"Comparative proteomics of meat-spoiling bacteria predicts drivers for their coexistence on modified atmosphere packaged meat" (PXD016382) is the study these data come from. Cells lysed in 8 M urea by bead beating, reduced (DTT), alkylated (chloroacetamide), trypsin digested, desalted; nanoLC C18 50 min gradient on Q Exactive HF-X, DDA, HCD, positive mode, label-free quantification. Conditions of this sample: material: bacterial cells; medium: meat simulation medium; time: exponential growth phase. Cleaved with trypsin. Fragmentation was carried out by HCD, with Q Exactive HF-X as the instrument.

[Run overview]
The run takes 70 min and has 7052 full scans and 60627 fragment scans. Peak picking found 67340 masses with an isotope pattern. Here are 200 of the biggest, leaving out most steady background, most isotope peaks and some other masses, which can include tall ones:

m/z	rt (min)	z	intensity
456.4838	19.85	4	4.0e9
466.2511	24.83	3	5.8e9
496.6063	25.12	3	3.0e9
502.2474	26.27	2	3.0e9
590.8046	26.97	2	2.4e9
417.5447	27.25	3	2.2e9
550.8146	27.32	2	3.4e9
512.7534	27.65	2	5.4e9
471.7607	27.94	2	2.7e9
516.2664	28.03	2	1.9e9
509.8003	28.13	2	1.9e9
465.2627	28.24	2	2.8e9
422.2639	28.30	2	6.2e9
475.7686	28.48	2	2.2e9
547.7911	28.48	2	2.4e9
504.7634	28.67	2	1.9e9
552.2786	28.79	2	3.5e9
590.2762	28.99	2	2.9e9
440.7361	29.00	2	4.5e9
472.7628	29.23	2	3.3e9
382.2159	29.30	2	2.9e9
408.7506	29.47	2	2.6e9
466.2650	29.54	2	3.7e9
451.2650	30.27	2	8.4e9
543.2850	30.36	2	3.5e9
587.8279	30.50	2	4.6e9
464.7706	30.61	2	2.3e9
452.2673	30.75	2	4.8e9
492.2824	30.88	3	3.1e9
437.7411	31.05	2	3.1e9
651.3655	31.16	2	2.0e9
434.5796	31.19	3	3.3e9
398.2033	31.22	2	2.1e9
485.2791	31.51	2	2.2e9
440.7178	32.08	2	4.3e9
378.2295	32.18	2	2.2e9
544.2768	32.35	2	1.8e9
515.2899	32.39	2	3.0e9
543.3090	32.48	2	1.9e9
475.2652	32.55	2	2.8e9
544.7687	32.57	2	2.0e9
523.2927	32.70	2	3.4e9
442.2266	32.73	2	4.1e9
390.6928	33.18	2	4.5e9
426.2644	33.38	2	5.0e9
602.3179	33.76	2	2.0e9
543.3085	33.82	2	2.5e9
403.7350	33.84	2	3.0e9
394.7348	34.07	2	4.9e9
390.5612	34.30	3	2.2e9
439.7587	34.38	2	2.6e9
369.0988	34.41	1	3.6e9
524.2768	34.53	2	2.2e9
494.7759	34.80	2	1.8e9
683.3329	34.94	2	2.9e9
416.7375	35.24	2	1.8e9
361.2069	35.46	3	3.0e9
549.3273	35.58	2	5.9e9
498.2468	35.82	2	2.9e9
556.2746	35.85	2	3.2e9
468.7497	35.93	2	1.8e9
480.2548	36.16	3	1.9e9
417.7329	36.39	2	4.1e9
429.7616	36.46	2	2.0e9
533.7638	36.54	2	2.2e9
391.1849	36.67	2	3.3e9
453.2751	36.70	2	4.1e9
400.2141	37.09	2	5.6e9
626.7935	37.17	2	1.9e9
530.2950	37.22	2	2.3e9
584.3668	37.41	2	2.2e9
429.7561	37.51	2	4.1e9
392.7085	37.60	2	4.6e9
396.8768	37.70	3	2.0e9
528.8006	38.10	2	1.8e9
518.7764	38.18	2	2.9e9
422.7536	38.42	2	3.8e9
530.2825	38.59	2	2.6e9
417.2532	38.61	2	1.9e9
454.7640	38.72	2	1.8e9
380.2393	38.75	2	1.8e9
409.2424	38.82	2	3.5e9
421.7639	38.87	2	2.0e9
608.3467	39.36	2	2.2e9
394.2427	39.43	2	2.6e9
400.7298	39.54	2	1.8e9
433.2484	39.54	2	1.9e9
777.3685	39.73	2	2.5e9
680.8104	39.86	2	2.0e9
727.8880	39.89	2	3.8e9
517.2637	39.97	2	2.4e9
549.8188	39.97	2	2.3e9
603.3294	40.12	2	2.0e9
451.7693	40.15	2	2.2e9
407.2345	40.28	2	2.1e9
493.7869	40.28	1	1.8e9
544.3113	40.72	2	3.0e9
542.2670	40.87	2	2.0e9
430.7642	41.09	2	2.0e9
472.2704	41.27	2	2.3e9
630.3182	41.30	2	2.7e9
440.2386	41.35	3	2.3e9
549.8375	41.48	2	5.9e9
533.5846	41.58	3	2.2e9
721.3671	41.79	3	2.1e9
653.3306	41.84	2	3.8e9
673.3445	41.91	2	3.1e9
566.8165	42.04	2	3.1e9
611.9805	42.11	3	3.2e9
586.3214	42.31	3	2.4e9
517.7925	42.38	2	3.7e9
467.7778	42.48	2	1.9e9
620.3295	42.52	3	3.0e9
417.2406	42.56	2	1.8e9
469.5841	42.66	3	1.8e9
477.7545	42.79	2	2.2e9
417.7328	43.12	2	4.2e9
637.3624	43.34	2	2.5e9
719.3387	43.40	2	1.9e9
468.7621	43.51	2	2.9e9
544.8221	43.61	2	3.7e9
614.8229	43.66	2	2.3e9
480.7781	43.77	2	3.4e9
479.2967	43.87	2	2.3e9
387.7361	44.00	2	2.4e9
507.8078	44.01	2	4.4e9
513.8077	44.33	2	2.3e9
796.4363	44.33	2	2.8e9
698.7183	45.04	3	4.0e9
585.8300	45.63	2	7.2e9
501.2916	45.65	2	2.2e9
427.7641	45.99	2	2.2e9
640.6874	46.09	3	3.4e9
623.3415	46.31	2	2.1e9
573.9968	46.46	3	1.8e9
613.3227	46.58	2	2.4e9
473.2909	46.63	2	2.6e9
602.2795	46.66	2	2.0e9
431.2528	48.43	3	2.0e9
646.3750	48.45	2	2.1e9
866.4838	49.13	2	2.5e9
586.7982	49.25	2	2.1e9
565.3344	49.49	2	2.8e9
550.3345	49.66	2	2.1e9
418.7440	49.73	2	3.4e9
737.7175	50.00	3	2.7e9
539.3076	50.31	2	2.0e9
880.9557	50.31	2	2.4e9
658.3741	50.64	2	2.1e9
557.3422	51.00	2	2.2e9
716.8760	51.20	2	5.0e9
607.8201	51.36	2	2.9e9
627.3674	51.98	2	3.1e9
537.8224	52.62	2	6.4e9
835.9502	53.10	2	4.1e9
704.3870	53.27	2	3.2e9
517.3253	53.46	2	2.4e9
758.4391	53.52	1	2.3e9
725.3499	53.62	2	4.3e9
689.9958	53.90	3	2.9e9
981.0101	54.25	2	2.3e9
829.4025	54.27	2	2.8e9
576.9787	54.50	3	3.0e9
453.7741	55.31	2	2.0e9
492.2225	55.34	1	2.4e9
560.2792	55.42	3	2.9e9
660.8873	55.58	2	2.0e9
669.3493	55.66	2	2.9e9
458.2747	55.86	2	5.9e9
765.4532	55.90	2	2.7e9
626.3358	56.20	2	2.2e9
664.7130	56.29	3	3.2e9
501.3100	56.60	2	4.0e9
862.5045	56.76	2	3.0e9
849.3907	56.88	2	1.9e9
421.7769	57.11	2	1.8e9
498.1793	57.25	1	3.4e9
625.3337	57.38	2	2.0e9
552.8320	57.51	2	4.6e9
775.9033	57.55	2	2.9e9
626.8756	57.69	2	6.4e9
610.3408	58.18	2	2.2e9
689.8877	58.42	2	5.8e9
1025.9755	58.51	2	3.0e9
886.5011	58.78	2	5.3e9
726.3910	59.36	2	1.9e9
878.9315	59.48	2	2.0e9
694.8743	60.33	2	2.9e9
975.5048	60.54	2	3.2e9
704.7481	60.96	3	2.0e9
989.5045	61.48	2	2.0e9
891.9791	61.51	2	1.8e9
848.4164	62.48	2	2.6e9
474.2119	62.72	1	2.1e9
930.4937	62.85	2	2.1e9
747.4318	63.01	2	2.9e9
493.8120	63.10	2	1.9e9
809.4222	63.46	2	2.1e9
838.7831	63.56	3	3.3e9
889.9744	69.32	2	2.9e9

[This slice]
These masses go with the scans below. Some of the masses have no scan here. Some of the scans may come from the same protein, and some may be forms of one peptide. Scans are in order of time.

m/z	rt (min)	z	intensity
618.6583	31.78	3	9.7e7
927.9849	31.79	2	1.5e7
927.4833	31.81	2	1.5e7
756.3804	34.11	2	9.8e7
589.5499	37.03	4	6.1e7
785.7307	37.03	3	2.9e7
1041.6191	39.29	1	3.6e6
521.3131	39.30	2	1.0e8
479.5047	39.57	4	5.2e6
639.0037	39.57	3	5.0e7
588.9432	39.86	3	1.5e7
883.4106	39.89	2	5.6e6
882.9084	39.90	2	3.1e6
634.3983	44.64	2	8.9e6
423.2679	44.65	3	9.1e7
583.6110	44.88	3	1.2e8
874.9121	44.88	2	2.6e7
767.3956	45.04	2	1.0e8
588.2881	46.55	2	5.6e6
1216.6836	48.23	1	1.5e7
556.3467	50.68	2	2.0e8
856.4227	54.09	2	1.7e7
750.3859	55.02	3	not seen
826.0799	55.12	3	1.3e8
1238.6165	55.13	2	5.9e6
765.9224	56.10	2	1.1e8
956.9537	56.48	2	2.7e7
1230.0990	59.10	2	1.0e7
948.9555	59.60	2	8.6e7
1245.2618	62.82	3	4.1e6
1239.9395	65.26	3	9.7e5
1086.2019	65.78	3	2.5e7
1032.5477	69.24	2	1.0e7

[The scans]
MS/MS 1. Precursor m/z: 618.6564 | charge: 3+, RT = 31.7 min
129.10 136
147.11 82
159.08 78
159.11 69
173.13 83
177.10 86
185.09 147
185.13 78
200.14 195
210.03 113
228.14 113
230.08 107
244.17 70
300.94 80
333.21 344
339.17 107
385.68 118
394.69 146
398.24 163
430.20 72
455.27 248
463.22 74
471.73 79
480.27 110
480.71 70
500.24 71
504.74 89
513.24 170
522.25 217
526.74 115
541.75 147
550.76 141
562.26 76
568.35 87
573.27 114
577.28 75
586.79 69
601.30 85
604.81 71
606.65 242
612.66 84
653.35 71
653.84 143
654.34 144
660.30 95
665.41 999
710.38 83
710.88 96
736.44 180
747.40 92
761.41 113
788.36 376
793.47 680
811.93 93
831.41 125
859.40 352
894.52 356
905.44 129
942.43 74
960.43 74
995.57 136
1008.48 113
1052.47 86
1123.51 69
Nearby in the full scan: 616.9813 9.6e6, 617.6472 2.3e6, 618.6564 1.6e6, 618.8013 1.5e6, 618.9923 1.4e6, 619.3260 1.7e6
Sequences that fit:
  SVRDDSQATTGAPLGPGPK: 99%
Source protein: Dipeptidase PepV (pepV, A0AB35G019)
What each peak is: {"y7": 665.41, "y9": 793.47, "b7": 788.36, "y10": 894.52, "b8": 859.40, "y7++": 333.21, "y5": 455.27, "b10-H2O++": 522.25, "y8": 736.44, "y4": 398.24, "b7++": 394.69, "b11-H2O++": 550.76, "y11": 995.57, "y1-H2O": 129.10, "a8": 831.41, "b7-H2O++": 385.68, "b5": 573.27, "y5++": 228.14, "b6": 660.30, "y6": 568.35, "parent-H2O+++": 612.66, "y1": 147.11, "b9-H2O++": 471.73, "internal-TG": 159.08, "b9-H2O": 942.43, "b8++": 430.20, "y2": 244.17, "a2": 159.11}

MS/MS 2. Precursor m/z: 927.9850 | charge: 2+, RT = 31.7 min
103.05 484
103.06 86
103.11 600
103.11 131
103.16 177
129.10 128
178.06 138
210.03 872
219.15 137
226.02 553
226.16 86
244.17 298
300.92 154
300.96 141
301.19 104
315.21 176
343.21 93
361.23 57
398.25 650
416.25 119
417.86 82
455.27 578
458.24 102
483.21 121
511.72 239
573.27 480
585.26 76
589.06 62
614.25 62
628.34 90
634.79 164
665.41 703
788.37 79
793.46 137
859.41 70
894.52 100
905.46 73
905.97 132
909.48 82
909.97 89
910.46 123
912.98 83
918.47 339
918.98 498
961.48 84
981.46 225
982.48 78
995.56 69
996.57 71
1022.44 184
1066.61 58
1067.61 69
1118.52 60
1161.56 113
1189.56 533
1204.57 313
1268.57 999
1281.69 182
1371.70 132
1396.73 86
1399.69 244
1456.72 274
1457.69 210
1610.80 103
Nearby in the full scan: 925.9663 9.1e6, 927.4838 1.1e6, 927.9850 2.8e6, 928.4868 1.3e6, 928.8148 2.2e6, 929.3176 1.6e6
Sequences that fit:
  SVRDDSQATTGAPLGPGPK selected as M+1: 99%
Source protein: Dipeptidase PepV (pepV, A0AB35G019)
What each peak is: {"y7": 665.41, "y4": 398.25, "y5": 455.27, "b12": 1189.56, "parent-NH3++": 918.98, "b5": 573.27, "parent-H2O++": 918.47, "y2": 244.17, "b15": 1456.72, "b14": 1399.69, "y14": 1281.69, "y9": 793.46, "a14": 1371.70, "y1-H2O": 129.10, "a12": 1161.56, "y3": 301.19, "b17": 1610.80, "b4": 458.24, "y10": 894.52, "b3": 343.21, "y15": 1396.73, "y2-H2O": 226.16, "b7": 788.37, "y11 isotope": 996.57, "b8": 859.41, "y11": 995.56, "y12 isotope": 1067.61, "b11": 1118.52, "y12": 1066.61}

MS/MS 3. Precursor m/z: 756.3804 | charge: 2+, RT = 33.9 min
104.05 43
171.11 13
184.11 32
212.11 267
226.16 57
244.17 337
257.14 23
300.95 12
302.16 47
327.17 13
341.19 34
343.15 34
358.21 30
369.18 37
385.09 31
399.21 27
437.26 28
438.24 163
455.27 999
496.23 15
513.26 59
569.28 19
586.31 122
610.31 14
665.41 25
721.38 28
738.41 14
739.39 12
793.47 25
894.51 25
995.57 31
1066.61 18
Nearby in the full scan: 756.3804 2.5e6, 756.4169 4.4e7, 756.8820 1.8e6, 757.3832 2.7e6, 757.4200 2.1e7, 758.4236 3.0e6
Compared with scan 1, the neutral mass is about 342.20 Da lighter. The peaks in common include that scan's y2, y5, y7, y9, y10 and y11.
Sequences that fit:
  DDSQATTGAPLGPGPK: 70%
  DDSQATTGAPLPGGPK: 15%
These differ by one swap of neighbours.
Source protein: Dipeptidase PepV (pepV, A0AB35G019), if the peptide is right
What each peak is for the leading candidate: {"y5": 455.27, "y2": 244.17, "internal-GPG": 212.11, "y5-NH3": 438.24, "y2-H2O": 226.16, "y11": 995.57, "y7": 665.41, "y10": 894.51, "y9": 793.47, "y12": 1066.61, "internal-TGAP": 327.17, "internal-LG": 171.11}

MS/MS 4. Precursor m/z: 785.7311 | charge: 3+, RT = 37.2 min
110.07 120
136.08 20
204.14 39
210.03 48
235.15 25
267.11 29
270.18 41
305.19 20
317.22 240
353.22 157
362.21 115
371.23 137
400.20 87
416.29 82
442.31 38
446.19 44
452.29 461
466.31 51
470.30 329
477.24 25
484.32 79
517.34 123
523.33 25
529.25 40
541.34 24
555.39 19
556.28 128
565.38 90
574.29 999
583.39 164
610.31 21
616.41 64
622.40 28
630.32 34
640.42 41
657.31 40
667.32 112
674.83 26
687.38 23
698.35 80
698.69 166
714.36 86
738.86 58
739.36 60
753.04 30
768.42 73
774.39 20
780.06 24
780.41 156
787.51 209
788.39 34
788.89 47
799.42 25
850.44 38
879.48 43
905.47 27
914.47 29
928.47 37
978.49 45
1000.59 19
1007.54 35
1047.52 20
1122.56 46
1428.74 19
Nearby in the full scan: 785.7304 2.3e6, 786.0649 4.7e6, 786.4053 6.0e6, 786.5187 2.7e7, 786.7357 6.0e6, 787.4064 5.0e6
Sequences that fit:
  VYHEQTGLPAHDQVIGGGTYGR: 99%
Source protein: Dipeptidase PepV (pepV, A0AB35G019)
What each peak is: {"y20+++ isotope": 698.69, "y8": 780.41, "imm. H": 110.07, "y7": 667.32, "b3": 400.20, "y14++": 714.36, "y20+++": 698.35, "b13++ isotope": 739.36, "b13++": 738.86, "b14++ isotope": 788.89, "y11": 1122.56, "y19++": 978.49, "y9": 879.48, "b4": 529.25, "y13-NH3++": 657.31, "b8": 928.47, "y10": 1007.54, "y12++": 630.32, "b14++": 788.39, "y18-NH3++": 905.47, "b12++": 674.83, "a2": 235.15, "y16++": 799.42, "parent-NH3+++": 780.06, "y6": 610.31, "imm. Y": 136.08}

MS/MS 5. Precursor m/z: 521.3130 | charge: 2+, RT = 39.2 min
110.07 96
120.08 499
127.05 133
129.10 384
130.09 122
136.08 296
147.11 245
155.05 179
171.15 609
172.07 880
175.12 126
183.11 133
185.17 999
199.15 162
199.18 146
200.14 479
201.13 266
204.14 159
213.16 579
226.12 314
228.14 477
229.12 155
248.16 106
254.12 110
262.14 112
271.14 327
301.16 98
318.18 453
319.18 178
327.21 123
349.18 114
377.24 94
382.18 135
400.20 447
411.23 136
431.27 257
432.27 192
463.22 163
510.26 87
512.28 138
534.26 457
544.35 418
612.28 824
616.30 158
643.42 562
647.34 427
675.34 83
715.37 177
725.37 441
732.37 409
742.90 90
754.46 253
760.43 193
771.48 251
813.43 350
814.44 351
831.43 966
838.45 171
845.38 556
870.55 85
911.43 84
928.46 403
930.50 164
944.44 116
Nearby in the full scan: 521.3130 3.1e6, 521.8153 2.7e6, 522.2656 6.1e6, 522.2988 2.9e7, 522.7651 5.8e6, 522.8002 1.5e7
Sequences that fit:
  GNVQVLINGK: 99%
Source protein: Dipeptidase PepV (pepV, A0AB35G019)
What each peak is: {"b2": 172.07, "y6": 643.42, "y3": 318.18, "y5": 544.35, "y1-H2O": 129.10, "b3": 271.14, "y4": 431.27, "y7-NH3": 754.46, "y7": 771.48, "y1": 147.11, "b2-NH3": 155.05, "y2": 204.14, "b4-NH3": 382.18, "internal-VQV": 327.21, "y1-NH3": 130.09, "b3-NH3": 254.12, "y3-NH3": 301.16, "y8": 870.55}
Probable second peptide in the scan: IVVGYTYTK, charge 2, m/z 522.30; its peaks: b2 213.16, y2 248.16, y3 411.23, y4 512.28, y5 675.34, y6 732.37, y7 831.43, y8 930.50

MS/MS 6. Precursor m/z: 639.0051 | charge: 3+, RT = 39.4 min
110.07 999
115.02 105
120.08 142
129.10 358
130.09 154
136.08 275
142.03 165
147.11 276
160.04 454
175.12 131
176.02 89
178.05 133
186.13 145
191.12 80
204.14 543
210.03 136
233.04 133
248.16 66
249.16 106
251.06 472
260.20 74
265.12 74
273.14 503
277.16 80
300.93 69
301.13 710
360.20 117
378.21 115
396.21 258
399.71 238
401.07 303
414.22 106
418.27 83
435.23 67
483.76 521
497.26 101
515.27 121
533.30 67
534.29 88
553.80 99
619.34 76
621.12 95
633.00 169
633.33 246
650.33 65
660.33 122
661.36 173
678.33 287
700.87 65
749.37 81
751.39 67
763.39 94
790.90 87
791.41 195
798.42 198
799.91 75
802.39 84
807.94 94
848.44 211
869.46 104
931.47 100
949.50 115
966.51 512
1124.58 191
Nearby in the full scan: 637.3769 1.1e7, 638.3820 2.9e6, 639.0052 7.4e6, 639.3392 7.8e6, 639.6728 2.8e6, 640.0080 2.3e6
Sequences that fit:
  HYLTYLGTPAHQDTIGK: 99%
Source protein: Dipeptidase PepV (pepV, A0AB35G019)
What each peak is: {"imm. H": 110.07, "b2": 301.13, "y2": 204.14, "y9++": 483.76, "y9": 966.51, "a2": 273.14, "y1-H2O": 129.10, "b5": 678.33, "y1": 147.11, "imm. Y": 136.08, "b6++": 396.21, "parent-NH3+++": 633.33, "y7++": 399.71, "b7": 848.44, "y7": 798.42, "y11": 1124.58, "y6": 661.36, "parent-H2O+++": 633.00, "y1-NH3": 130.09, "y2-H2O": 186.13, "b5-H2O": 660.33, "b4": 515.27, "internal-YLT-H2O": 360.20, "b8": 949.50, "internal-YLT": 378.21, "b3": 414.22, "internal-YL-CO": 249.16, "y8": 869.46, "b4-H2O": 497.26, "b8-H2O": 931.47, "y15++": 807.94, "y10++": 534.29, "b14-H2O++": 790.90, "y4": 418.27, "b13++": 749.37, "internal-YL": 277.16, "y12++": 619.34, "internal-TY": 265.12, "y8++": 435.23, "y5": 533.30, "y14++": 751.39, "y13++": 700.87}

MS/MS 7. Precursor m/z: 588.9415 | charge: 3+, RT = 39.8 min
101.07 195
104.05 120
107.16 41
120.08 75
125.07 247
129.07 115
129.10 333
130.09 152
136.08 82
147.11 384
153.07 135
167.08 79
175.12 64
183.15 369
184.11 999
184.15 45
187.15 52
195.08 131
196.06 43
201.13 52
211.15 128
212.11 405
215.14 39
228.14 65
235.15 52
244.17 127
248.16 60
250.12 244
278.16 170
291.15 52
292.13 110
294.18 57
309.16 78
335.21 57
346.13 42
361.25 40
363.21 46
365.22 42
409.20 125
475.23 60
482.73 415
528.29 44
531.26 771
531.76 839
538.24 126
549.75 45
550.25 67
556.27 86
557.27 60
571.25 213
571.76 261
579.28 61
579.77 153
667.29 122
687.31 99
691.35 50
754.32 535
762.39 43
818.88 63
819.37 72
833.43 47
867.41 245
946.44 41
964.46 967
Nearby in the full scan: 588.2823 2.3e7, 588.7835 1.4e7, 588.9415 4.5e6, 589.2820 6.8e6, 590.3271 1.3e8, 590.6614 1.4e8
Sequences that fit:
  GASDDKGPGM[Oxidation]AAYYAFK: 90%
Source protein: Dipeptidase PepV (pepV, A0AB35G019)
What each peak is: {"y1": 147.11, "y1-H2O": 129.10, "a2": 101.07, "y1-NH3": 130.09, "imm. M": 104.05, "b2": 129.07, "imm. Y": 136.08, "imm. F": 120.08, "y15++": 818.88, "y2": 294.18, "y5": 691.35, "y7": 833.43, "y4": 528.29, "y6": 762.39, "y3": 365.22}

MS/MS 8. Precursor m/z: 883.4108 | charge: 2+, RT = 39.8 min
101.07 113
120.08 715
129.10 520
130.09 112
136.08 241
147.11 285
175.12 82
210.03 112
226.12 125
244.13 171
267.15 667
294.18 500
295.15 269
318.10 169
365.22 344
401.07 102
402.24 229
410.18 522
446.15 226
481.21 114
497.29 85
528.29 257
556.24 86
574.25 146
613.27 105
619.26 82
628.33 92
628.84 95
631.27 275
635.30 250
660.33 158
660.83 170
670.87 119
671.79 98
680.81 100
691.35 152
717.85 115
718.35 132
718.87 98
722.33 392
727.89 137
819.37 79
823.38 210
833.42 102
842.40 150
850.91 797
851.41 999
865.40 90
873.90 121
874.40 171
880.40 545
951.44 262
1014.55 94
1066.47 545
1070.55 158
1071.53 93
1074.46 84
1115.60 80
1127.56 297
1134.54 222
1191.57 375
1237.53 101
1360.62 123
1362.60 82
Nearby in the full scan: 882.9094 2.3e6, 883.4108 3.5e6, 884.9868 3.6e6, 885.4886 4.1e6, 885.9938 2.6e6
Sequences that fit:
  GASDDKGPGM[Oxidation]AAYYAFK selected as M+1: 85%
  GASDDKGP[Oxidation]GMAAYYAFK selected as M+1: 15%
These differ only in where the modification sits.
Source protein: Dipeptidase PepV (pepV, A0AB35G019)
What each peak is for the leading candidate: {"parent-CH4SO++ isotope": 851.41, "parent-CH4SO++": 850.91, "imm. F": 120.08, "y1-H2O": 129.10, "y2": 294.18, "y11": 1191.57, "y3": 365.22, "y11-CH4SO": 1127.56, "y1": 147.11, "b7": 631.27, "y4": 528.29, "imm. Y": 136.08, "b5": 446.15, "y10": 1134.54, "parent-NH3++": 874.40, "y12++ isotope": 660.83, "internal-SDD": 318.10, "y12++": 660.33, "y10-CH4SO": 1070.55, "y5": 691.35, "b6": 574.25, "y13++ isotope": 718.35, "parent-H2O++": 873.90, "y13++": 717.85, "a2": 101.07, "y1-NH3": 130.09, "b7-H2O": 613.27, "y7": 833.42, "b13": 1237.53, "y12-CH4SO++ isotope": 628.84, "y12-CH4SO++": 628.33, "b6-H2O": 556.24, "b12": 1074.46, "b13++": 619.26}

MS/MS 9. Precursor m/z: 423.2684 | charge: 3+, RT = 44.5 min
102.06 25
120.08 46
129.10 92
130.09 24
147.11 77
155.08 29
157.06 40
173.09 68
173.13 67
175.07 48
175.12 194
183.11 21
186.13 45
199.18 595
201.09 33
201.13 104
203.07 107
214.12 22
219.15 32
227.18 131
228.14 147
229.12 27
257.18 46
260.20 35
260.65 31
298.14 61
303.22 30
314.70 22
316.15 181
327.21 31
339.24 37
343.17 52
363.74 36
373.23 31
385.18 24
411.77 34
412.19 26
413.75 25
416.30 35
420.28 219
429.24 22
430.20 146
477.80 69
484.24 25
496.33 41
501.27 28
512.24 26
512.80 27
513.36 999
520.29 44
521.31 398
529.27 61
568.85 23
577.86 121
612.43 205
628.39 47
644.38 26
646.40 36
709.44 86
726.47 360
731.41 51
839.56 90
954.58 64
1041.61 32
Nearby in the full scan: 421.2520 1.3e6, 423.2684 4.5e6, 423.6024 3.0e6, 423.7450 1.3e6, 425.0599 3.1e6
Sequences that fit:
  ILSDLNVPLKR: 99%
Source protein: Dipeptidase PepV (pepV, A0AB35G019)
What each peak is: {"y4": 513.36, "a2": 199.18, "y9++": 521.31, "y6": 726.47, "y7++": 420.28, "y5": 612.43, "y1": 175.12, "internal-LSD": 316.15, "internal-LN": 228.14, "internal-SDLN": 430.20, "b2": 227.18, "y10++": 577.86, "internal-SD": 203.07, "internal-LS": 201.13, "y7": 839.56, "y6-NH3": 709.44, "y8++": 477.80, "internal-LS-CO": 173.13, "y8": 954.58, "internal-LSD-H2O": 298.14, "internal-DLN": 343.17, "internal-SD-CO": 175.07, "y4++": 257.18, "internal-NV-CO": 186.13, "y4-NH3": 496.33, "internal-PLK": 339.24, "y6++": 363.74, "y3": 416.30, "y7-NH3++": 411.77, "y9": 1041.61, "internal-LNV": 327.21, "y2": 303.22, "internal-DL": 229.12, "y9-NH3++": 512.80, "y10-H2O++": 568.85, "internal-NV": 214.12, "b4": 429.24, "internal-LS-H2O": 183.11}

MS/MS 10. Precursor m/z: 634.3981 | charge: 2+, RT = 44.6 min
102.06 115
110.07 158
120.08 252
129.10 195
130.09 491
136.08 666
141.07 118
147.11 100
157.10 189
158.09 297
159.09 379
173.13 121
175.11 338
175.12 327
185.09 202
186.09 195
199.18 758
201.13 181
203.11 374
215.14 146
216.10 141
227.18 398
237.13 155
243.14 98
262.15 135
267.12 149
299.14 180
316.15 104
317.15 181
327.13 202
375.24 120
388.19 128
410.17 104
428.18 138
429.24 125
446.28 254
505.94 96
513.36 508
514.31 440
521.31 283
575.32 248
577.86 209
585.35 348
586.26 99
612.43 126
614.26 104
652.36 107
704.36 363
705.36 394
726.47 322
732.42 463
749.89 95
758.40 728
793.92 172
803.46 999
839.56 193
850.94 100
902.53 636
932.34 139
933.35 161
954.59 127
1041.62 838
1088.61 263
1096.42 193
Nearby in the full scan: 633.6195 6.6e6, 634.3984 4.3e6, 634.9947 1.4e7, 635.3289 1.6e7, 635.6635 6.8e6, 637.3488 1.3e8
The same neutral mass as scan 9, in a different charge state and at about the same time. Recurring here: that scan's y4, y5, y6, y7, y8, y9, y9++ and y10++.
Sequences that fit:
  ILSDLNVPLKR: 99%
Source protein: Dipeptidase PepV (pepV, A0AB35G019)
What each peak is: {"y9": 1041.62, "a2": 199.18, "y4": 513.36, "b2": 227.18, "y1": 175.12, "y6": 726.47, "y1-NH3": 158.09, "y9++": 521.31, "y10++": 577.86, "y7": 839.56, "y8": 954.59, "y5": 612.43, "b4": 429.24, "internal-LSD": 316.15}
Probable second peptide in the scan: TYDNHDDAYVEEALSR, charge 3, m/z 633.29; its peaks: y2 262.15, y3 375.24, y4 446.28, y5 575.32, y6 704.36

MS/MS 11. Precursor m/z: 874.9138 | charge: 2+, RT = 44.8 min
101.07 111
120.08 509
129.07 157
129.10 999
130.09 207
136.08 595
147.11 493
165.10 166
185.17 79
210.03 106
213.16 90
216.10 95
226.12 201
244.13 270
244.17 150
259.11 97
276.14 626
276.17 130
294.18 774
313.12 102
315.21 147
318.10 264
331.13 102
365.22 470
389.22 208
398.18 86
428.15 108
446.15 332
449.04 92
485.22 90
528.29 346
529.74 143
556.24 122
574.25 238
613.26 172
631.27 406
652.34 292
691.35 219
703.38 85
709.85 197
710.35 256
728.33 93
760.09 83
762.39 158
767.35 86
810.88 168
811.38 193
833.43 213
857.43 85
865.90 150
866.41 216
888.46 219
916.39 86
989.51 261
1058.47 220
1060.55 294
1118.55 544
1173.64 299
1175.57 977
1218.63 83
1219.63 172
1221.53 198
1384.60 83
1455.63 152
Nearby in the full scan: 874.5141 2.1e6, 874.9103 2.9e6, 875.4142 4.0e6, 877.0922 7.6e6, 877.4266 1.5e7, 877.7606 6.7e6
Against scan 7, this peptide measures about 15.99 Da lighter. The peaks in common include that scan's b2, y1, y2, y3, y4, y5, y6 and y7. Shifted by that mass, divided by the ion's charge: that scan's y15++ to 810.88.
Sequences that fit:
  GASDDKGPGMAAYYAFK: 99%
Source protein: Dipeptidase PepV (pepV, A0AB35G019)
What each peak is: {"y1-H2O": 129.10, "y11": 1175.57, "y2": 294.18, "imm. Y": 136.08, "y10": 1118.55, "imm. F": 120.08, "y1": 147.11, "y3": 365.22, "b7": 631.27, "y4": 528.29, "b5": 446.15, "y12++": 652.34, "internal-DK": 244.13, "internal-SDD": 318.10, "y13++ isotope": 710.35, "b6": 574.25, "b12": 1058.47, "y5": 691.35, "parent-NH3++": 866.41, "y7": 833.43, "y1-NH3": 130.09, "b13": 1221.53, "y13++": 709.85, "y15++ isotope": 811.38, "b7-H2O": 613.26, "y15++": 810.88, "y6": 762.39, "b2": 129.07, "b15": 1455.63, "parent-H2O++": 865.90, "b12++": 529.74, "y2-H2O": 276.17, "b6-H2O": 556.24, "a2": 101.07, "b5-H2O": 428.15, "b4-H2O": 313.12, "b4": 331.13, "b3": 216.10, "b8": 728.33, "b11-H2O++": 485.22, "internal-AYY": 398.18, "b10": 916.39, "b9-H2O": 767.35, "b14": 1384.60}

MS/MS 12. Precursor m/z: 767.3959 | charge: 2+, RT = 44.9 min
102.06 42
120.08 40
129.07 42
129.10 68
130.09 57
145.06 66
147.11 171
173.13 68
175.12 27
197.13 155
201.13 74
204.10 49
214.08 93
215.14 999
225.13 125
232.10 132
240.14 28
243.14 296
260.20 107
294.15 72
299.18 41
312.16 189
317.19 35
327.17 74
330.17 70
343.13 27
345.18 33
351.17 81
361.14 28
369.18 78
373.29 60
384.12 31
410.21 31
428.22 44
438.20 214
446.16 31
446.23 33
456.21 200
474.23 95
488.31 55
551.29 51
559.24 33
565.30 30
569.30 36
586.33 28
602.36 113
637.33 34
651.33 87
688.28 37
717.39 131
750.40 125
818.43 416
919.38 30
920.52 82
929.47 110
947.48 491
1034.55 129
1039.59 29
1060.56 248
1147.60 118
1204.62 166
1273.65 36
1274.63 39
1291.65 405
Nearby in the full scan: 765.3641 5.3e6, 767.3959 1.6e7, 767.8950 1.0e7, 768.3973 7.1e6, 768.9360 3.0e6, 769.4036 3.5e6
Sequences that fit:
  EISGSLETDNDIIK: 99%
Source protein: Dipeptidase PepV (pepV, A0AB35G019)
What each peak is: {"a2": 215.14, "y8": 947.48, "y7": 818.43, "y12": 1291.65, "b2": 243.14, "y9": 1060.56, "b5-H2O": 456.21, "b3-H2O": 312.16, "y1": 147.11, "y11": 1204.62, "internal-SGS": 232.10, "y6": 717.39, "b2-H2O": 225.13, "y10": 1147.60, "y5": 602.36, "y8-H2O": 929.47, "y2": 260.20, "b5": 474.23, "internal-SGS-H2O": 214.08, "b4-H2O": 369.18, "internal-IS": 201.13, "b3": 330.17, "internal-IS-CO": 173.13, "y1-H2O": 129.10, "internal-SG": 145.06, "y3": 373.29, "y1-NH3": 130.09, "y4": 488.31, "a1": 102.06, "y12-NH3": 1274.63, "y12-H2O": 1273.65, "b6-H2O": 569.30, "y12-H2O++": 637.33, "internal-ISGS": 345.18, "a5": 446.23, "internal-TDND": 446.16, "y10-H2O++": 565.30}

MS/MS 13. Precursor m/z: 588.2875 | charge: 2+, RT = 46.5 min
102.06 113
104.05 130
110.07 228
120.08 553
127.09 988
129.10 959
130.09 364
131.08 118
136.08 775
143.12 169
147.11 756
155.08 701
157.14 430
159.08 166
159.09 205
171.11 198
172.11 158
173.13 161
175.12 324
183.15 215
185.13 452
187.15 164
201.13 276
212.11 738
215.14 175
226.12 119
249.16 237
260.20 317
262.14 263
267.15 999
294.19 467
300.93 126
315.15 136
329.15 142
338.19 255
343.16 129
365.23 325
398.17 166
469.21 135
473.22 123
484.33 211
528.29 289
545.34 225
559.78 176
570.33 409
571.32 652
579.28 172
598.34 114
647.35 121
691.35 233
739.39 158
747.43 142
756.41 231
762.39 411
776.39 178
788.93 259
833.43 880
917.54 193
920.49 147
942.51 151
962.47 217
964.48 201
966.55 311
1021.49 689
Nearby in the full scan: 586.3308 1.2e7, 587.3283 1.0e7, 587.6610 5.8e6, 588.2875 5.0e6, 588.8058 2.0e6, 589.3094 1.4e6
Against scan 11, the neutral mass is about 573.25 Da lighter. Shared peaks include that scan's y1, y2, y3, y4, y5, y6 and y7. Moved by the same mass: scan 11's b8 to 155.08 (b2 here).
Sequences that fit:
  GPGMAAYYAFK: 99%
Source protein: Dipeptidase PepV (pepV, A0AB35G019)
What each peak is: {"a2": 127.09, "y1-H2O": 129.10, "y7": 833.43, "imm. Y": 136.08, "y1": 147.11, "b3": 212.11, "b2": 155.08, "y9": 1021.49, "imm. F": 120.08, "y2": 294.19, "y6": 762.39, "y1-NH3": 130.09, "y3": 365.23, "y4": 528.29, "y5": 691.35, "y8": 964.48, "y10++": 559.78, "internal-AYY": 398.17, "internal-AAYY": 469.21, "imm. M": 104.05}

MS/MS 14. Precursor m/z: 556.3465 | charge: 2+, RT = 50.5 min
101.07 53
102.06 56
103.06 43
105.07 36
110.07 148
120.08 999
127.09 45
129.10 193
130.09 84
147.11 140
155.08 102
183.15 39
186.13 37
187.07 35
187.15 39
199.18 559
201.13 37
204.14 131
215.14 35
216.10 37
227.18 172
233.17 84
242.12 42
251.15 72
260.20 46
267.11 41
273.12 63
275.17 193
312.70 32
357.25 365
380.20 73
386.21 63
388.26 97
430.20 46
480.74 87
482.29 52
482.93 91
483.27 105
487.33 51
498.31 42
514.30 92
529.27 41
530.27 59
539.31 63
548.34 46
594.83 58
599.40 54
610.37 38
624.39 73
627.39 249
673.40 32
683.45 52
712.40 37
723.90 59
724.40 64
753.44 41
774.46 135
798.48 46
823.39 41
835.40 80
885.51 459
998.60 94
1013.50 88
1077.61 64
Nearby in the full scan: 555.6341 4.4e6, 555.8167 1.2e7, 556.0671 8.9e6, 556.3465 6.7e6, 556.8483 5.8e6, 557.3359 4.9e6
Relative to scan 10, the neutral mass is about 156.10 Da lighter. The peaks in common include that scan's b2. Moved by the same mass: that scan's y4 to 357.25 (y3 here), y7 to 683.45 (y6 here), y8 to 798.48 (y7 here), y9 to 885.51 (y8 here).
Sequences that fit:
  ILSDLNVPLK: 99%
Source protein: Dipeptidase PepV (pepV, A0AB35G019)
What each peak is: {"a2": 199.18, "y8": 885.51, "y3": 357.25, "y1-H2O": 129.10, "b2": 227.18, "y1": 147.11, "y9": 998.60, "y1-NH3": 130.09, "y6": 683.45, "y7": 798.48, "y2": 260.20, "internal-SDLN": 430.20}
Probable second peptide in the scan: KLNSAIFPGSQGGPLEHVIAGK, charge 4, m/z 555.82; its peaks: y2 204.14, y3 275.17, y4 388.26, y5 487.33, b5 514.30, y6 624.39, b6 627.39, b7 774.46, y11 1077.61

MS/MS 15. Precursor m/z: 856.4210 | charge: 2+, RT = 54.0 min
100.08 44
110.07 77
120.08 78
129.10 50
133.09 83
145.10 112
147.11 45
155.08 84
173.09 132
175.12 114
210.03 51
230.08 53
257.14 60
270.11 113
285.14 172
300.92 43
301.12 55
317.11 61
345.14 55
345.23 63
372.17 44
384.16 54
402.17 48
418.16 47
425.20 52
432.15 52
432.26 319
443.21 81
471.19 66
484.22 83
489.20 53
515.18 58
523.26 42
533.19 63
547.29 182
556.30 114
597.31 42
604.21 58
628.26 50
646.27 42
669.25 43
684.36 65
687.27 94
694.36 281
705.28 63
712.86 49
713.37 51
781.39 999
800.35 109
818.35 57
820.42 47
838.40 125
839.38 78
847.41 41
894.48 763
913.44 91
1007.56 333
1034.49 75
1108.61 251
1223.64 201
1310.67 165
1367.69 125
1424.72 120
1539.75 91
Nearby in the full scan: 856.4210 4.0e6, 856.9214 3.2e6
Sequences that fit:
  ATN[Deamidated]GGSDTLLSFDSGLR: 99%
Source protein: Dipeptidase PepV (pepV, A0AB35G019)
What each peak is: {"y7": 781.39, "y8": 894.48, "y9": 1007.56, "y4": 432.26, "y6": 694.36, "y10": 1108.61, "y11": 1223.64, "y5": 547.29, "y12": 1310.67, "b2": 173.09, "y13": 1367.69, "y14": 1424.72, "y1": 175.12, "b3-H2O": 270.11, "a2": 145.10, "b9-H2O": 800.35, "b8-H2O": 687.27, "b10-H2O": 913.44, "y15": 1539.75, "b2-H2O": 155.08, "imm. F": 120.08, "b6-H2O": 471.19, "y13++": 684.36, "y3": 345.23, "b8": 705.28, "internal-N[Deamidated]GGS": 317.11, "b4": 345.14, "b5-H2O": 384.16, "internal-N[Deamidated]GG": 230.08, "b6": 489.20, "y14++ isotope": 713.37, "y14++": 712.86, "b5": 402.17, "parent-H2O++": 847.41}

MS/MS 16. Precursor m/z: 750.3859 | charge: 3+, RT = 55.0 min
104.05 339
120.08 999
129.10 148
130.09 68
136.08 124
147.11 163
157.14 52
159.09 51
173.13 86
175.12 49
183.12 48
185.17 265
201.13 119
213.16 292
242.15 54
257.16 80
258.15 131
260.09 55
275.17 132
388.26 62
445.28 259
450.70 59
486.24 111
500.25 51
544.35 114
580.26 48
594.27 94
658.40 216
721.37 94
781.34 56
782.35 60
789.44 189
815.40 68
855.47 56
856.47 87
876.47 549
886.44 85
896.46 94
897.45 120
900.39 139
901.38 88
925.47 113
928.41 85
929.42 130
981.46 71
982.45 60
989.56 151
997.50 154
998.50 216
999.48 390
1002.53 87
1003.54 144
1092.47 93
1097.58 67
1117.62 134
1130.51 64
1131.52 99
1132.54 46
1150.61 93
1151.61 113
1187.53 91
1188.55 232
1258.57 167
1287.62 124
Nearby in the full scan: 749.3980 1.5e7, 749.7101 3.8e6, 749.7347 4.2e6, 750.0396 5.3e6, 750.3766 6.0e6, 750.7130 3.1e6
Sequences that fit:
  FGINHTDDVMGALSMNVGIQK selected as M+2: 90%
Source protein: Dipeptidase PepV (pepV, A0AB35G019)
What each peak is: {"imm. F": 120.08, "y8": 876.47, "imm. M": 104.05, "y4": 445.28, "y6": 658.40, "y7": 789.44, "b12": 1258.57, "y1": 147.11, "y9": 989.56, "y1-H2O": 129.10, "b8": 900.39, "y11": 1117.62, "y2": 275.17, "y2-NH3": 258.15, "internal-LS": 201.13, "y5": 544.35, "b11++": 594.27, "b11": 1187.53, "internal-LS-CO": 173.13, "y2-H2O": 257.16, "y1-NH3": 130.09, "b10": 1130.51, "y3": 388.26, "b8++": 450.70, "internal-IQ": 242.15, "internal-LS-H2O": 183.12}

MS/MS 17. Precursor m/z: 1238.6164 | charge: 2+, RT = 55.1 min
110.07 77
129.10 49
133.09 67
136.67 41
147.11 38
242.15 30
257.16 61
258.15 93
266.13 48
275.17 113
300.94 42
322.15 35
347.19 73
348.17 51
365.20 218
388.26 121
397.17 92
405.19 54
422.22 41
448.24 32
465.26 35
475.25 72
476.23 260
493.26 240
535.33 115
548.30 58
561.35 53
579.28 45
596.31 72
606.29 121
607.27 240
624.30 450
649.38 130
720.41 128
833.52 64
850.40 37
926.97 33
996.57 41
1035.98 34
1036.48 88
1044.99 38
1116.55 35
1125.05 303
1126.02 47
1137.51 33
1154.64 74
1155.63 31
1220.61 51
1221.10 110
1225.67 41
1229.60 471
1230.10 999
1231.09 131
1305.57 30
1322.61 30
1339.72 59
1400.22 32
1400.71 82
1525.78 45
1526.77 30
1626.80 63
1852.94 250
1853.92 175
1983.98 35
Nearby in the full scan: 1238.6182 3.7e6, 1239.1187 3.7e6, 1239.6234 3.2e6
Sequences that fit:
  QVHGAMPETGENAGTYLANFLQK: 99%
Source protein: Dipeptidase PepV (pepV, A0AB35G019)
What each peak is: {"parent-NH3++": 1230.10, "parent-H2O++": 1229.60, "b6": 624.30, "y21++": 1125.05, "b5-NH3": 476.23, "y17": 1852.94, "b5": 493.26, "b6-NH3": 607.27, "b3": 365.20, "y5": 649.38, "y6": 720.41, "b6-H2O": 606.29, "y3": 388.26, "y4": 535.33, "y2": 275.17, "y2-NH3": 258.15, "internal-HGAM": 397.17, "b20-NH3++": 1036.48, "imm. H": 110.07, "y10": 1154.64, "b3-H2O": 347.19, "b5-H2O": 475.25, "a6": 596.31, "y2-H2O": 257.16, "y12": 1339.72, "b4-NH3": 405.19, "b3-NH3": 348.17, "y1-H2O": 129.10, "internal-HGA": 266.13, "y14": 1525.78, "y11": 1225.67, "y8": 996.57, "b4": 422.22, "b20++": 1044.99, "y1": 147.11, "b8": 850.40, "a5": 465.26, "y18": 1983.98, "y21-NH3++": 1116.55, "b20-H2O++": 1035.98, "y17++": 926.97, "b11": 1137.51, "b13": 1322.61, "internal-LQ": 242.15, "b13-NH3": 1305.57}

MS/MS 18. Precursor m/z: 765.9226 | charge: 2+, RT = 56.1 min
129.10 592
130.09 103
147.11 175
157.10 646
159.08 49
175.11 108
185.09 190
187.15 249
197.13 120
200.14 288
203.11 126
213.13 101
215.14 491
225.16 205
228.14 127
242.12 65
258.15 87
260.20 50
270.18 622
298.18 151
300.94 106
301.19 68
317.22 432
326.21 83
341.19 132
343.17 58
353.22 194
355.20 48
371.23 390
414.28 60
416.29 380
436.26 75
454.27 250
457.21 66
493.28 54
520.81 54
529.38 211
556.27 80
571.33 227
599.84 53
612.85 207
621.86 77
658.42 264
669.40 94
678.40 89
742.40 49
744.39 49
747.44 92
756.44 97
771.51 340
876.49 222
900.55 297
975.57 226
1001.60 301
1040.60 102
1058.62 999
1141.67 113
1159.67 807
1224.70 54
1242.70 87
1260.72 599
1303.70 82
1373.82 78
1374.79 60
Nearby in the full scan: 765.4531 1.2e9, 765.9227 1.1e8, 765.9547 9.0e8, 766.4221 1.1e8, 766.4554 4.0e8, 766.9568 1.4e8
Sequences that fit:
  NIDNVVGYIEIGPK: 90%
Source protein: Dipeptidase PepV (pepV, A0AB35G019)
What each peak is: {"y1-H2O": 129.10, "a2": 200.14, "y9": 975.57, "y8": 876.49, "y1": 147.11, "b2": 228.14, "y1-NH3": 130.09, "y12": 1303.70, "b5": 556.27, "y3": 301.19, "b4": 457.21, "y4": 414.28, "b3": 343.17}
Probable second peptide in the scan: GVLTTGTEIEIVGLK, charge 2, m/z 765.45; its peaks: b2 157.10, y2 260.20, b3 270.18, y3 317.22, b4 371.23, y4 416.29, y5 529.38, y6 658.42, y7 771.51, y8 900.55, y9 1001.60, y10 1058.62, y11 1159.67, y12 1260.72

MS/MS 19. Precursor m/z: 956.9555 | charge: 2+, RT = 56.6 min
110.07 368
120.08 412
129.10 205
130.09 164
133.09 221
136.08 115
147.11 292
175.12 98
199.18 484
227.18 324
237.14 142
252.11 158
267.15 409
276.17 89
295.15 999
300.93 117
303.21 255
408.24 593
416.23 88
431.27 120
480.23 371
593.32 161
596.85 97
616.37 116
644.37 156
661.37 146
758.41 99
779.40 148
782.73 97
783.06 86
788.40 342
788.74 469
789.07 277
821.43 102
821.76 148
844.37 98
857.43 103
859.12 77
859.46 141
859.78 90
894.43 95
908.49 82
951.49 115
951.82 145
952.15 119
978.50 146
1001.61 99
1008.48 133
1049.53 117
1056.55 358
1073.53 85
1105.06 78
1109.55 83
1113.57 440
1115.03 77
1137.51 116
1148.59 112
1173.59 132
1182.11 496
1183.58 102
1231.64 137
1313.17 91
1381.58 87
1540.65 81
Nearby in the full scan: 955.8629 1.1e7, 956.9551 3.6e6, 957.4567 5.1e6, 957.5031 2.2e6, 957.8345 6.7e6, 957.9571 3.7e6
Sequences that fit:
  LIFGTDEENDWLGM[Oxidation]TR: 99%
Source protein: Dipeptidase PepV (pepV, A0AB35G019)
What each peak is: {"a2": 199.18, "imm. F": 120.08, "y4": 480.23, "b2": 227.18, "y5": 593.32, "y6": 779.40, "y8": 1008.48, "b4": 431.27, "y9": 1137.51, "y1": 175.12, "y7": 894.43, "y2": 276.17, "y4-CH4SO": 416.23, "y11": 1381.58}
Probable second peptide in the scan: FFLVHNGVIENYDELRDTYLQGVK, charge 3, m/z 957.17; its peaks: y1 147.11, b2 295.15, y3 303.21, b3 408.24, b5 644.37, b6 758.41

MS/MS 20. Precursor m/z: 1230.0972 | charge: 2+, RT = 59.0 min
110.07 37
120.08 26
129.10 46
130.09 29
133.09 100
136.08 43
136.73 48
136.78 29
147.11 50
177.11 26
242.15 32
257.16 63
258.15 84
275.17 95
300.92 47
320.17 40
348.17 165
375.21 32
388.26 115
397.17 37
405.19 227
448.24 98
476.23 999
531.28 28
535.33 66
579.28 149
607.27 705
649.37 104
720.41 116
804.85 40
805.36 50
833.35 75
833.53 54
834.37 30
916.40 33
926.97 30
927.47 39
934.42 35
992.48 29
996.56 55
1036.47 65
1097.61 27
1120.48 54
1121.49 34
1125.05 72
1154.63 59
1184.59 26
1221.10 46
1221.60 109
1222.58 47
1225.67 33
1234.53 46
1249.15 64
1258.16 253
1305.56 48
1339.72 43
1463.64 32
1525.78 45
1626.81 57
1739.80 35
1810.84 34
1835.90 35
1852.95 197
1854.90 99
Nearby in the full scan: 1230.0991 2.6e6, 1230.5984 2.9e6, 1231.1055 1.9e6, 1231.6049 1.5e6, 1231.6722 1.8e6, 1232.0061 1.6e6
Relative to scan 17, the neutral mass is about 17.04 Da lighter. Shared peaks include scan 17's y8, y10, y11, y12, y14, y17, y17++ and y21++. Shifted by that mass, divided by the ion's charge: that scan's b5 to 476.23, b6 to 607.27, b11 to 1120.48, b13 to 1305.56, b20++ to 1036.47.
Sequences that fit:
  [Gln->pyro-Glu]-QVHGAMPETGENAGTYLANFLQK: 99%
Source protein: Dipeptidase PepV (pepV, A0AB35G019)
What each peak is: {"b5": 476.23, "b6": 607.27, "b4": 405.19, "y17": 1852.95, "b3": 348.17, "a6": 579.28, "y6": 720.41, "y3": 388.26, "parent-NH3++": 1221.60, "y5": 649.37, "a5": 448.24, "y2": 275.17, "y2-NH3": 258.15, "y21++": 1125.05, "y4": 535.33, "b20++": 1036.47, "y2-H2O": 257.16, "y10": 1154.63, "y15": 1626.81, "y8": 996.56, "b11": 1120.48, "y1": 147.11, "b13": 1305.56, "b12": 1234.53, "y1-H2O": 129.10, "parent-H2O++": 1221.10, "y14": 1525.78, "imm. Y": 136.08, "y12": 1339.72, "a3": 320.17, "b16-H2O++": 804.85, "y17++ isotope": 927.47, "imm. H": 110.07, "internal-HGAM": 397.17, "b17": 1739.80, "y17-NH3": 1835.90, "b9": 934.42, "b18": 1810.84, "y11": 1225.67, "b9-H2O": 916.40, "internal-NFL": 375.21, "b15": 1463.64, "internal-LQ": 242.15, "y17++": 926.97, "y1-NH3": 130.09, "y18++": 992.48, "y9": 1097.61, "imm. F": 120.08}

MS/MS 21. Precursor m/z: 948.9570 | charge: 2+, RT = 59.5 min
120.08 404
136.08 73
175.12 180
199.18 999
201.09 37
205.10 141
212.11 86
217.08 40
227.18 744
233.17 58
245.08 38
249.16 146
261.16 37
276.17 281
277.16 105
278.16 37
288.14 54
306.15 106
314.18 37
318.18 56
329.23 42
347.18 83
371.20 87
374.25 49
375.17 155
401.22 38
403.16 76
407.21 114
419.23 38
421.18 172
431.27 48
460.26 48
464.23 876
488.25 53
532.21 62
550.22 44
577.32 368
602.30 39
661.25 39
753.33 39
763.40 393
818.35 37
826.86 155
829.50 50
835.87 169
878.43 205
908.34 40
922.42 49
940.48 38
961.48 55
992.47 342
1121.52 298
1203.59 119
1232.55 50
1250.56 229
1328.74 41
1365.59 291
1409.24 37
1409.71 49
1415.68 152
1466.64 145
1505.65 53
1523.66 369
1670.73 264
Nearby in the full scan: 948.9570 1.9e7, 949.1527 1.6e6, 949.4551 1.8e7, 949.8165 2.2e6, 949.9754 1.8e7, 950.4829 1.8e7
Against scan 19, the neutral mass is about 16.00 Da lighter. Shared peaks include that scan's b2, b4, y1 and y2. Moved by the same mass: that scan's y4 to 464.23, y5 to 577.32, y6 to 763.40, y7 to 878.43, y8 to 992.47.
Sequences that fit:
  LIFGTDEENDWLGMTR: 99%
Source protein: Dipeptidase PepV (pepV, A0AB35G019)
What each peak is: {"a2": 199.18, "y4": 464.23, "b2": 227.18, "imm. F": 120.08, "y6": 763.40, "y13": 1523.66, "y5": 577.32, "y8": 992.47, "y9": 1121.52, "y11": 1365.59, "y2": 276.17, "y14": 1670.73, "y10": 1250.56, "y7": 878.43, "y1": 175.12, "internal-FGTD": 421.18, "y14++": 835.87, "y14-H2O++": 826.86, "b12-H2O": 1415.68, "y12": 1466.64, "internal-FG": 205.10, "y3": 407.21, "internal-FGT": 306.15, "internal-IF-CO": 233.17, "internal-IFG": 318.18, "internal-FGT-H2O": 288.14, "y13-H2O": 1505.65, "y10-H2O": 1232.55, "b3": 374.25, "b4": 431.27, "internal-TD": 217.08, "y13-H2O++": 753.33, "internal-IFGT": 419.23, "internal-DE": 245.08, "internal-IF": 261.16}

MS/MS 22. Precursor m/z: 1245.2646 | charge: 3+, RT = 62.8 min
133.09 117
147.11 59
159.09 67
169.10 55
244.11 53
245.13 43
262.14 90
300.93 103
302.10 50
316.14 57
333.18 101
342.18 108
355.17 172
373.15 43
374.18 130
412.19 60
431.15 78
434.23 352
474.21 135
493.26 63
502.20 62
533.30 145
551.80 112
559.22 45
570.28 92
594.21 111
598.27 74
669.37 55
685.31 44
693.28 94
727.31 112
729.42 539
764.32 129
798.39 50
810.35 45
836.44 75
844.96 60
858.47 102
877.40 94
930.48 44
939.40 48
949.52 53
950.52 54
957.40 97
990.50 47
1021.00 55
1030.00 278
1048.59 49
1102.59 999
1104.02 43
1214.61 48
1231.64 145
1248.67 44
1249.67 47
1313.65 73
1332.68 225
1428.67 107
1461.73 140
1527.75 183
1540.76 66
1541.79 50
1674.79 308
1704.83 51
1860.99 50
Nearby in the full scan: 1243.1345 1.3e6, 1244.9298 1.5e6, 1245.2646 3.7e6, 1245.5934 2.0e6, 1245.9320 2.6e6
Sequences that fit:
  DADEYVAILSHVDVM[Oxidation]PAGEGWETEPFEPVVTADK selected as M+1: 99%
Source protein: a variant or close relative of Dipeptidase PepV (pepV, A0AB35G019)
What each peak is: {"y10": 1102.59, "y7": 729.42, "y4": 434.23, "b15": 1674.79, "y19++": 1030.00, "y12": 1332.68, "b14": 1527.75, "internal-PAGE": 355.17, "y11": 1231.64, "y5": 533.30, "y13": 1461.73, "internal-EPF": 374.18, "b7": 764.32, "y10++": 551.80, "b5": 594.21, "b13": 1428.67, "y8": 858.47, "y3": 333.18, "b8": 877.40, "b6": 693.28, "y2": 262.14, "b4": 431.15, "internal-PAGEGW": 598.27, "b12": 1313.65, "imm. W": 159.09, "internal-EGWE": 502.20, "internal-PAGEG": 412.19, "y1": 147.11, "internal-WE": 316.14, "y19-H2O++": 1021.00, "internal-PA": 169.10, "internal-PFEPVV": 669.37, "internal-GW": 244.11, "y15": 1704.83, "b3": 302.10, "y11-NH3": 1214.61, "b9": 990.50, "internal-PF": 245.13, "internal-EGW": 373.15}

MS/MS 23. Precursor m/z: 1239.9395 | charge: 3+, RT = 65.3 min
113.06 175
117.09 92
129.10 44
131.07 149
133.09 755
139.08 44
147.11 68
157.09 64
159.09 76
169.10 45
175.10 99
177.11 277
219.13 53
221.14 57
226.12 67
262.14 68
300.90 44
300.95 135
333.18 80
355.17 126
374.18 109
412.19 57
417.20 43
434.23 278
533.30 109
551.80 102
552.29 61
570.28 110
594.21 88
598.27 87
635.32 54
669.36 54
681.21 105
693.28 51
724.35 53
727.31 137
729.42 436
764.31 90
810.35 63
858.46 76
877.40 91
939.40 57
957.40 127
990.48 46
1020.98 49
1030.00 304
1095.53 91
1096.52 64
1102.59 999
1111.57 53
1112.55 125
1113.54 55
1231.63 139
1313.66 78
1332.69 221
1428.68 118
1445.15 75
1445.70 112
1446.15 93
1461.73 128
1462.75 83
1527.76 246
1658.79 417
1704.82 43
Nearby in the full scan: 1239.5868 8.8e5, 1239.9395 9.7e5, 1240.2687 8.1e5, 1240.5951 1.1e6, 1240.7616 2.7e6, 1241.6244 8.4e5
Sequences that fit:
  DADEYVAILSHVDVMPAGEGWETEPFEPVVTADK selected as M+1: 99%
Source protein: a variant or close relative of Dipeptidase PepV (pepV, A0AB35G019)
What each peak is: {"y10": 1102.59, "y7": 729.42, "b15": 1658.79, "y19++": 1030.00, "y4": 434.23, "b14": 1527.76, "y12": 1332.69, "y11": 1231.63, "y13": 1461.73, "internal-PAGE": 355.17, "b13": 1428.68, "internal-EPF": 374.18, "y5": 533.30, "y10++": 551.80, "y20++": 1095.53, "b8": 877.40, "b7": 764.31, "b5": 594.21, "internal-PAGEGW": 598.27, "y3": 333.18, "b12": 1313.66, "imm. W": 159.09, "y8": 858.46, "y1": 147.11, "y2": 262.14, "internal-PAG": 226.12, "internal-PAGEG": 412.19, "b6": 693.28, "y19-H2O++": 1020.98, "b9": 990.48, "internal-PA": 169.10, "y1-H2O": 129.10, "y15": 1704.82, "y4-NH3": 417.20}

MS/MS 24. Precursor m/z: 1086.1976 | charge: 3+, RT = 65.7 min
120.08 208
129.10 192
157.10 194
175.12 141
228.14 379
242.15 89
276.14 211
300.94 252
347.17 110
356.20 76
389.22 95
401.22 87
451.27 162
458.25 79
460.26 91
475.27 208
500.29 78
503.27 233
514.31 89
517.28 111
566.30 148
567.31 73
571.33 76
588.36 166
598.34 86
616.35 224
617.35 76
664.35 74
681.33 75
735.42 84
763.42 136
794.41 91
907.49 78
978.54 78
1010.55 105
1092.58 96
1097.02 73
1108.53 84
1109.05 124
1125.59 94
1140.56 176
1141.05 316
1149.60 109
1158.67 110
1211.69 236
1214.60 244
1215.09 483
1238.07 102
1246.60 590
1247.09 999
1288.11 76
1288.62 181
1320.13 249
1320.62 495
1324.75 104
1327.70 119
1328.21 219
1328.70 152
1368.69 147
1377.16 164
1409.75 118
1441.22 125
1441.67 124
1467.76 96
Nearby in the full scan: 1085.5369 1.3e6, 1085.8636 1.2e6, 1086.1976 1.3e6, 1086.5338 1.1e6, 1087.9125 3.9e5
Sequences that fit:
  GVAFGALFPDSPDTM[Oxidation]HQVNEFALLDDLYR selected as M+2: 70%
  GVAFGALFPDSPDTM[Oxidation]HQ[Deamidated]VNEFALLDDLYR selected as M+1: 25%
A deamidated peptide is hard to tell from a heavier isotope of the unmodified one.
Source protein: Dipeptidase PepV (pepV, A0AB35G019)
What each peak is for the leading candidate: {"y21++ isotope": 1247.09, "y21++": 1246.60, "y22++ isotope": 1320.62, "b3": 228.14, "y19++ isotope": 1141.05, "y22++": 1320.13, "b6": 503.27, "b7": 616.35, "internal-AFG": 276.14, "a6": 475.27, "imm. F": 120.08, "b2": 157.10, "a2": 129.10, "y22-CH4SO++ isotope": 1288.62, "y19++": 1140.56, "a7": 588.36, "y3": 451.27, "y4": 566.30, "y11": 1368.69, "y1": 175.12, "b8": 763.42, "y21-NH3++": 1238.07, "y12": 1467.76, "internal-FGAL": 389.22, "y9": 1125.59, "y6": 794.41, "internal-GAL": 242.15, "b7-H2O": 598.34, "y7": 907.49, "y8": 978.54, "y22-CH4SO++": 1288.11, "y5": 681.33, "y18++": 1097.02}

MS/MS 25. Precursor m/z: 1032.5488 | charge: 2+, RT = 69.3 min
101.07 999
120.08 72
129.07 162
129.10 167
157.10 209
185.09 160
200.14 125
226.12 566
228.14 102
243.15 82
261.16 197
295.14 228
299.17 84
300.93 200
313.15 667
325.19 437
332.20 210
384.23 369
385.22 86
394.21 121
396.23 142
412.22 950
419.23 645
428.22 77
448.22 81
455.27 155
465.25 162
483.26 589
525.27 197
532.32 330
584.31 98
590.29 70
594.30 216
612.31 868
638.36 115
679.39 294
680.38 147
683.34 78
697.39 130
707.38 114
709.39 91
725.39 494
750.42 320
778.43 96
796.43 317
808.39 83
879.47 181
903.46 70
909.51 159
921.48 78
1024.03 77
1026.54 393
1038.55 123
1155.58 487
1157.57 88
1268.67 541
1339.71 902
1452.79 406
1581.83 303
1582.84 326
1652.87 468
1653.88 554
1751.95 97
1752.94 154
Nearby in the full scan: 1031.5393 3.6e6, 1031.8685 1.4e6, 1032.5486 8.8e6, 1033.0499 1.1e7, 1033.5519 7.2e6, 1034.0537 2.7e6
Sequences that fit:
  SPQVAEIALEFEAFLSANK: 99%
Source protein: Dipeptidase PepV (pepV, A0AB35G019)
What each peak is: {"imm. Q": 101.07, "b4": 412.22, "y12": 1339.71, "b6": 612.31, "b3": 313.15, "y4": 419.23, "b5": 483.26, "internal-PQ": 226.12, "y15 isotope": 1653.88, "y11": 1268.67, "b7": 725.39, "y10": 1155.58, "y15": 1652.87, "internal-PQV": 325.19, "y13": 1452.79, "y9": 1026.54, "y5": 532.32, "y14 isotope": 1582.84, "y7": 750.42, "b8": 796.43, "y14": 1581.83, "y6": 679.39, "b3-H2O": 295.14, "b6-H2O": 594.30, "y3": 332.20, "a2": 157.10, "y2": 261.16, "internal-PQVAE": 525.27, "y8": 879.47, "y1-H2O": 129.10, "b5-H2O": 465.25, "b2": 185.09, "b9": 909.51, "a5": 455.27, "y16 isotope": 1752.94, "internal-PQVA": 396.23, "a7": 697.39, "internal-QV-CO": 200.14, "b10": 1038.55, "b4-H2O": 394.21, "internal-PQVAEI": 638.36, "b7-H2O": 707.38, "internal-QV": 228.14, "a6": 584.31, "y16": 1751.95, "b8-H2O": 778.43, "internal-QVA": 299.17, "y2-H2O": 243.15, "internal-QVAE": 428.22, "parent-NH3++": 1024.03, "imm. F": 120.08}

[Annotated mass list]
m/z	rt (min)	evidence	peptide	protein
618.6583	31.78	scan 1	SVRDDSQATTGAPLGPGPK	pepV
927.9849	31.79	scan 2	SVRDDSQATTGAPLGPGPK selected as M+1	pepV
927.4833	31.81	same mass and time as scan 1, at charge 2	SVRDDSQATTGAPLGPGPK	pepV
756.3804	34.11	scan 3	DDSQATTGAPLGPGPK (uncertain)	pepV, if the peptide is right
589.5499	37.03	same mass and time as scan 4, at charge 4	VYHEQTGLPAHDQVIGGGTYGR	pepV
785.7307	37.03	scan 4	VYHEQTGLPAHDQVIGGGTYGR	pepV
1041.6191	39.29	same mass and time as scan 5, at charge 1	GNVQVLINGK	pepV
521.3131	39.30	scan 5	GNVQVLINGK	pepV
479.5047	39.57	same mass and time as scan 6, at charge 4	HYLTYLGTPAHQDTIGK	pepV
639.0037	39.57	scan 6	HYLTYLGTPAHQDTIGK	pepV
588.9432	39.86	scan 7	GASDDKGPGM[Oxidation]AAYYAFK	pepV
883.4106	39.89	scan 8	GASDDKGPGM[Oxidation]AAYYAFK selected as M+1 (site uncertain)	pepV
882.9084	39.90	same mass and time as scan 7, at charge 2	GASDDKGPGM[Oxidation]AAYYAFK	pepV
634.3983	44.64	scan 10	ILSDLNVPLKR	pepV
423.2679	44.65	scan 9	ILSDLNVPLKR	pepV
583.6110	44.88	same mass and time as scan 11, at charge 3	GASDDKGPGMAAYYAFK	pepV
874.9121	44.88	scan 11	GASDDKGPGMAAYYAFK	pepV
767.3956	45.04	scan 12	EISGSLETDNDIIK	pepV
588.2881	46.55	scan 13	GPGMAAYYAFK	pepV
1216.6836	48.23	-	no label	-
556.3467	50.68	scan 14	ILSDLNVPLK	pepV
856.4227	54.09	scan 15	ATN[Deamidated]GGSDTLLSFDSGLR	pepV
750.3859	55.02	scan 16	FGINHTDDVMGALSMNVGIQK selected as M+2	pepV
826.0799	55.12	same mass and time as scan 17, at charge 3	QVHGAMPETGENAGTYLANFLQK	pepV
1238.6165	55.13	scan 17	QVHGAMPETGENAGTYLANFLQK	pepV
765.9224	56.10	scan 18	NIDNVVGYIEIGPK	pepV
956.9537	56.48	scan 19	LIFGTDEENDWLGM[Oxidation]TR	pepV
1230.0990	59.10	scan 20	[Gln->pyro-Glu]-QVHGAMPETGENAGTYLANFLQK	pepV
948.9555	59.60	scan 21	LIFGTDEENDWLGMTR	pepV
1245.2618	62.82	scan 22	DADEYVAILSHVDVM[Oxidation]PAGEGWETEPFEPVVTADK selected as M+1	a variant or close relative of pepV
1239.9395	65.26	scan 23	DADEYVAILSHVDVMPAGEGWETEPFEPVVTADK selected as M+1	a variant or close relative of pepV
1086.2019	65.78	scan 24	GVAFGALFPDSPDTM[Oxidation]HQVNEFALLDDLYR selected as M+2 (uncertain)	pepV
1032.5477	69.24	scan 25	SPQVAEIALEFEAFLSANK	pepV

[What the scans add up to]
- Scans 1, 2, 4, 5, 6, 7, 8, 9, 10, 11, 12, 13, 14, 15, 16, 17, 18, 19, 20, 21, 22, 23, 24 and 25: 17 peptides of Dipeptidase PepV (pepV, A0AB35G019) or of its close relatives. Scan 3 may belong here too.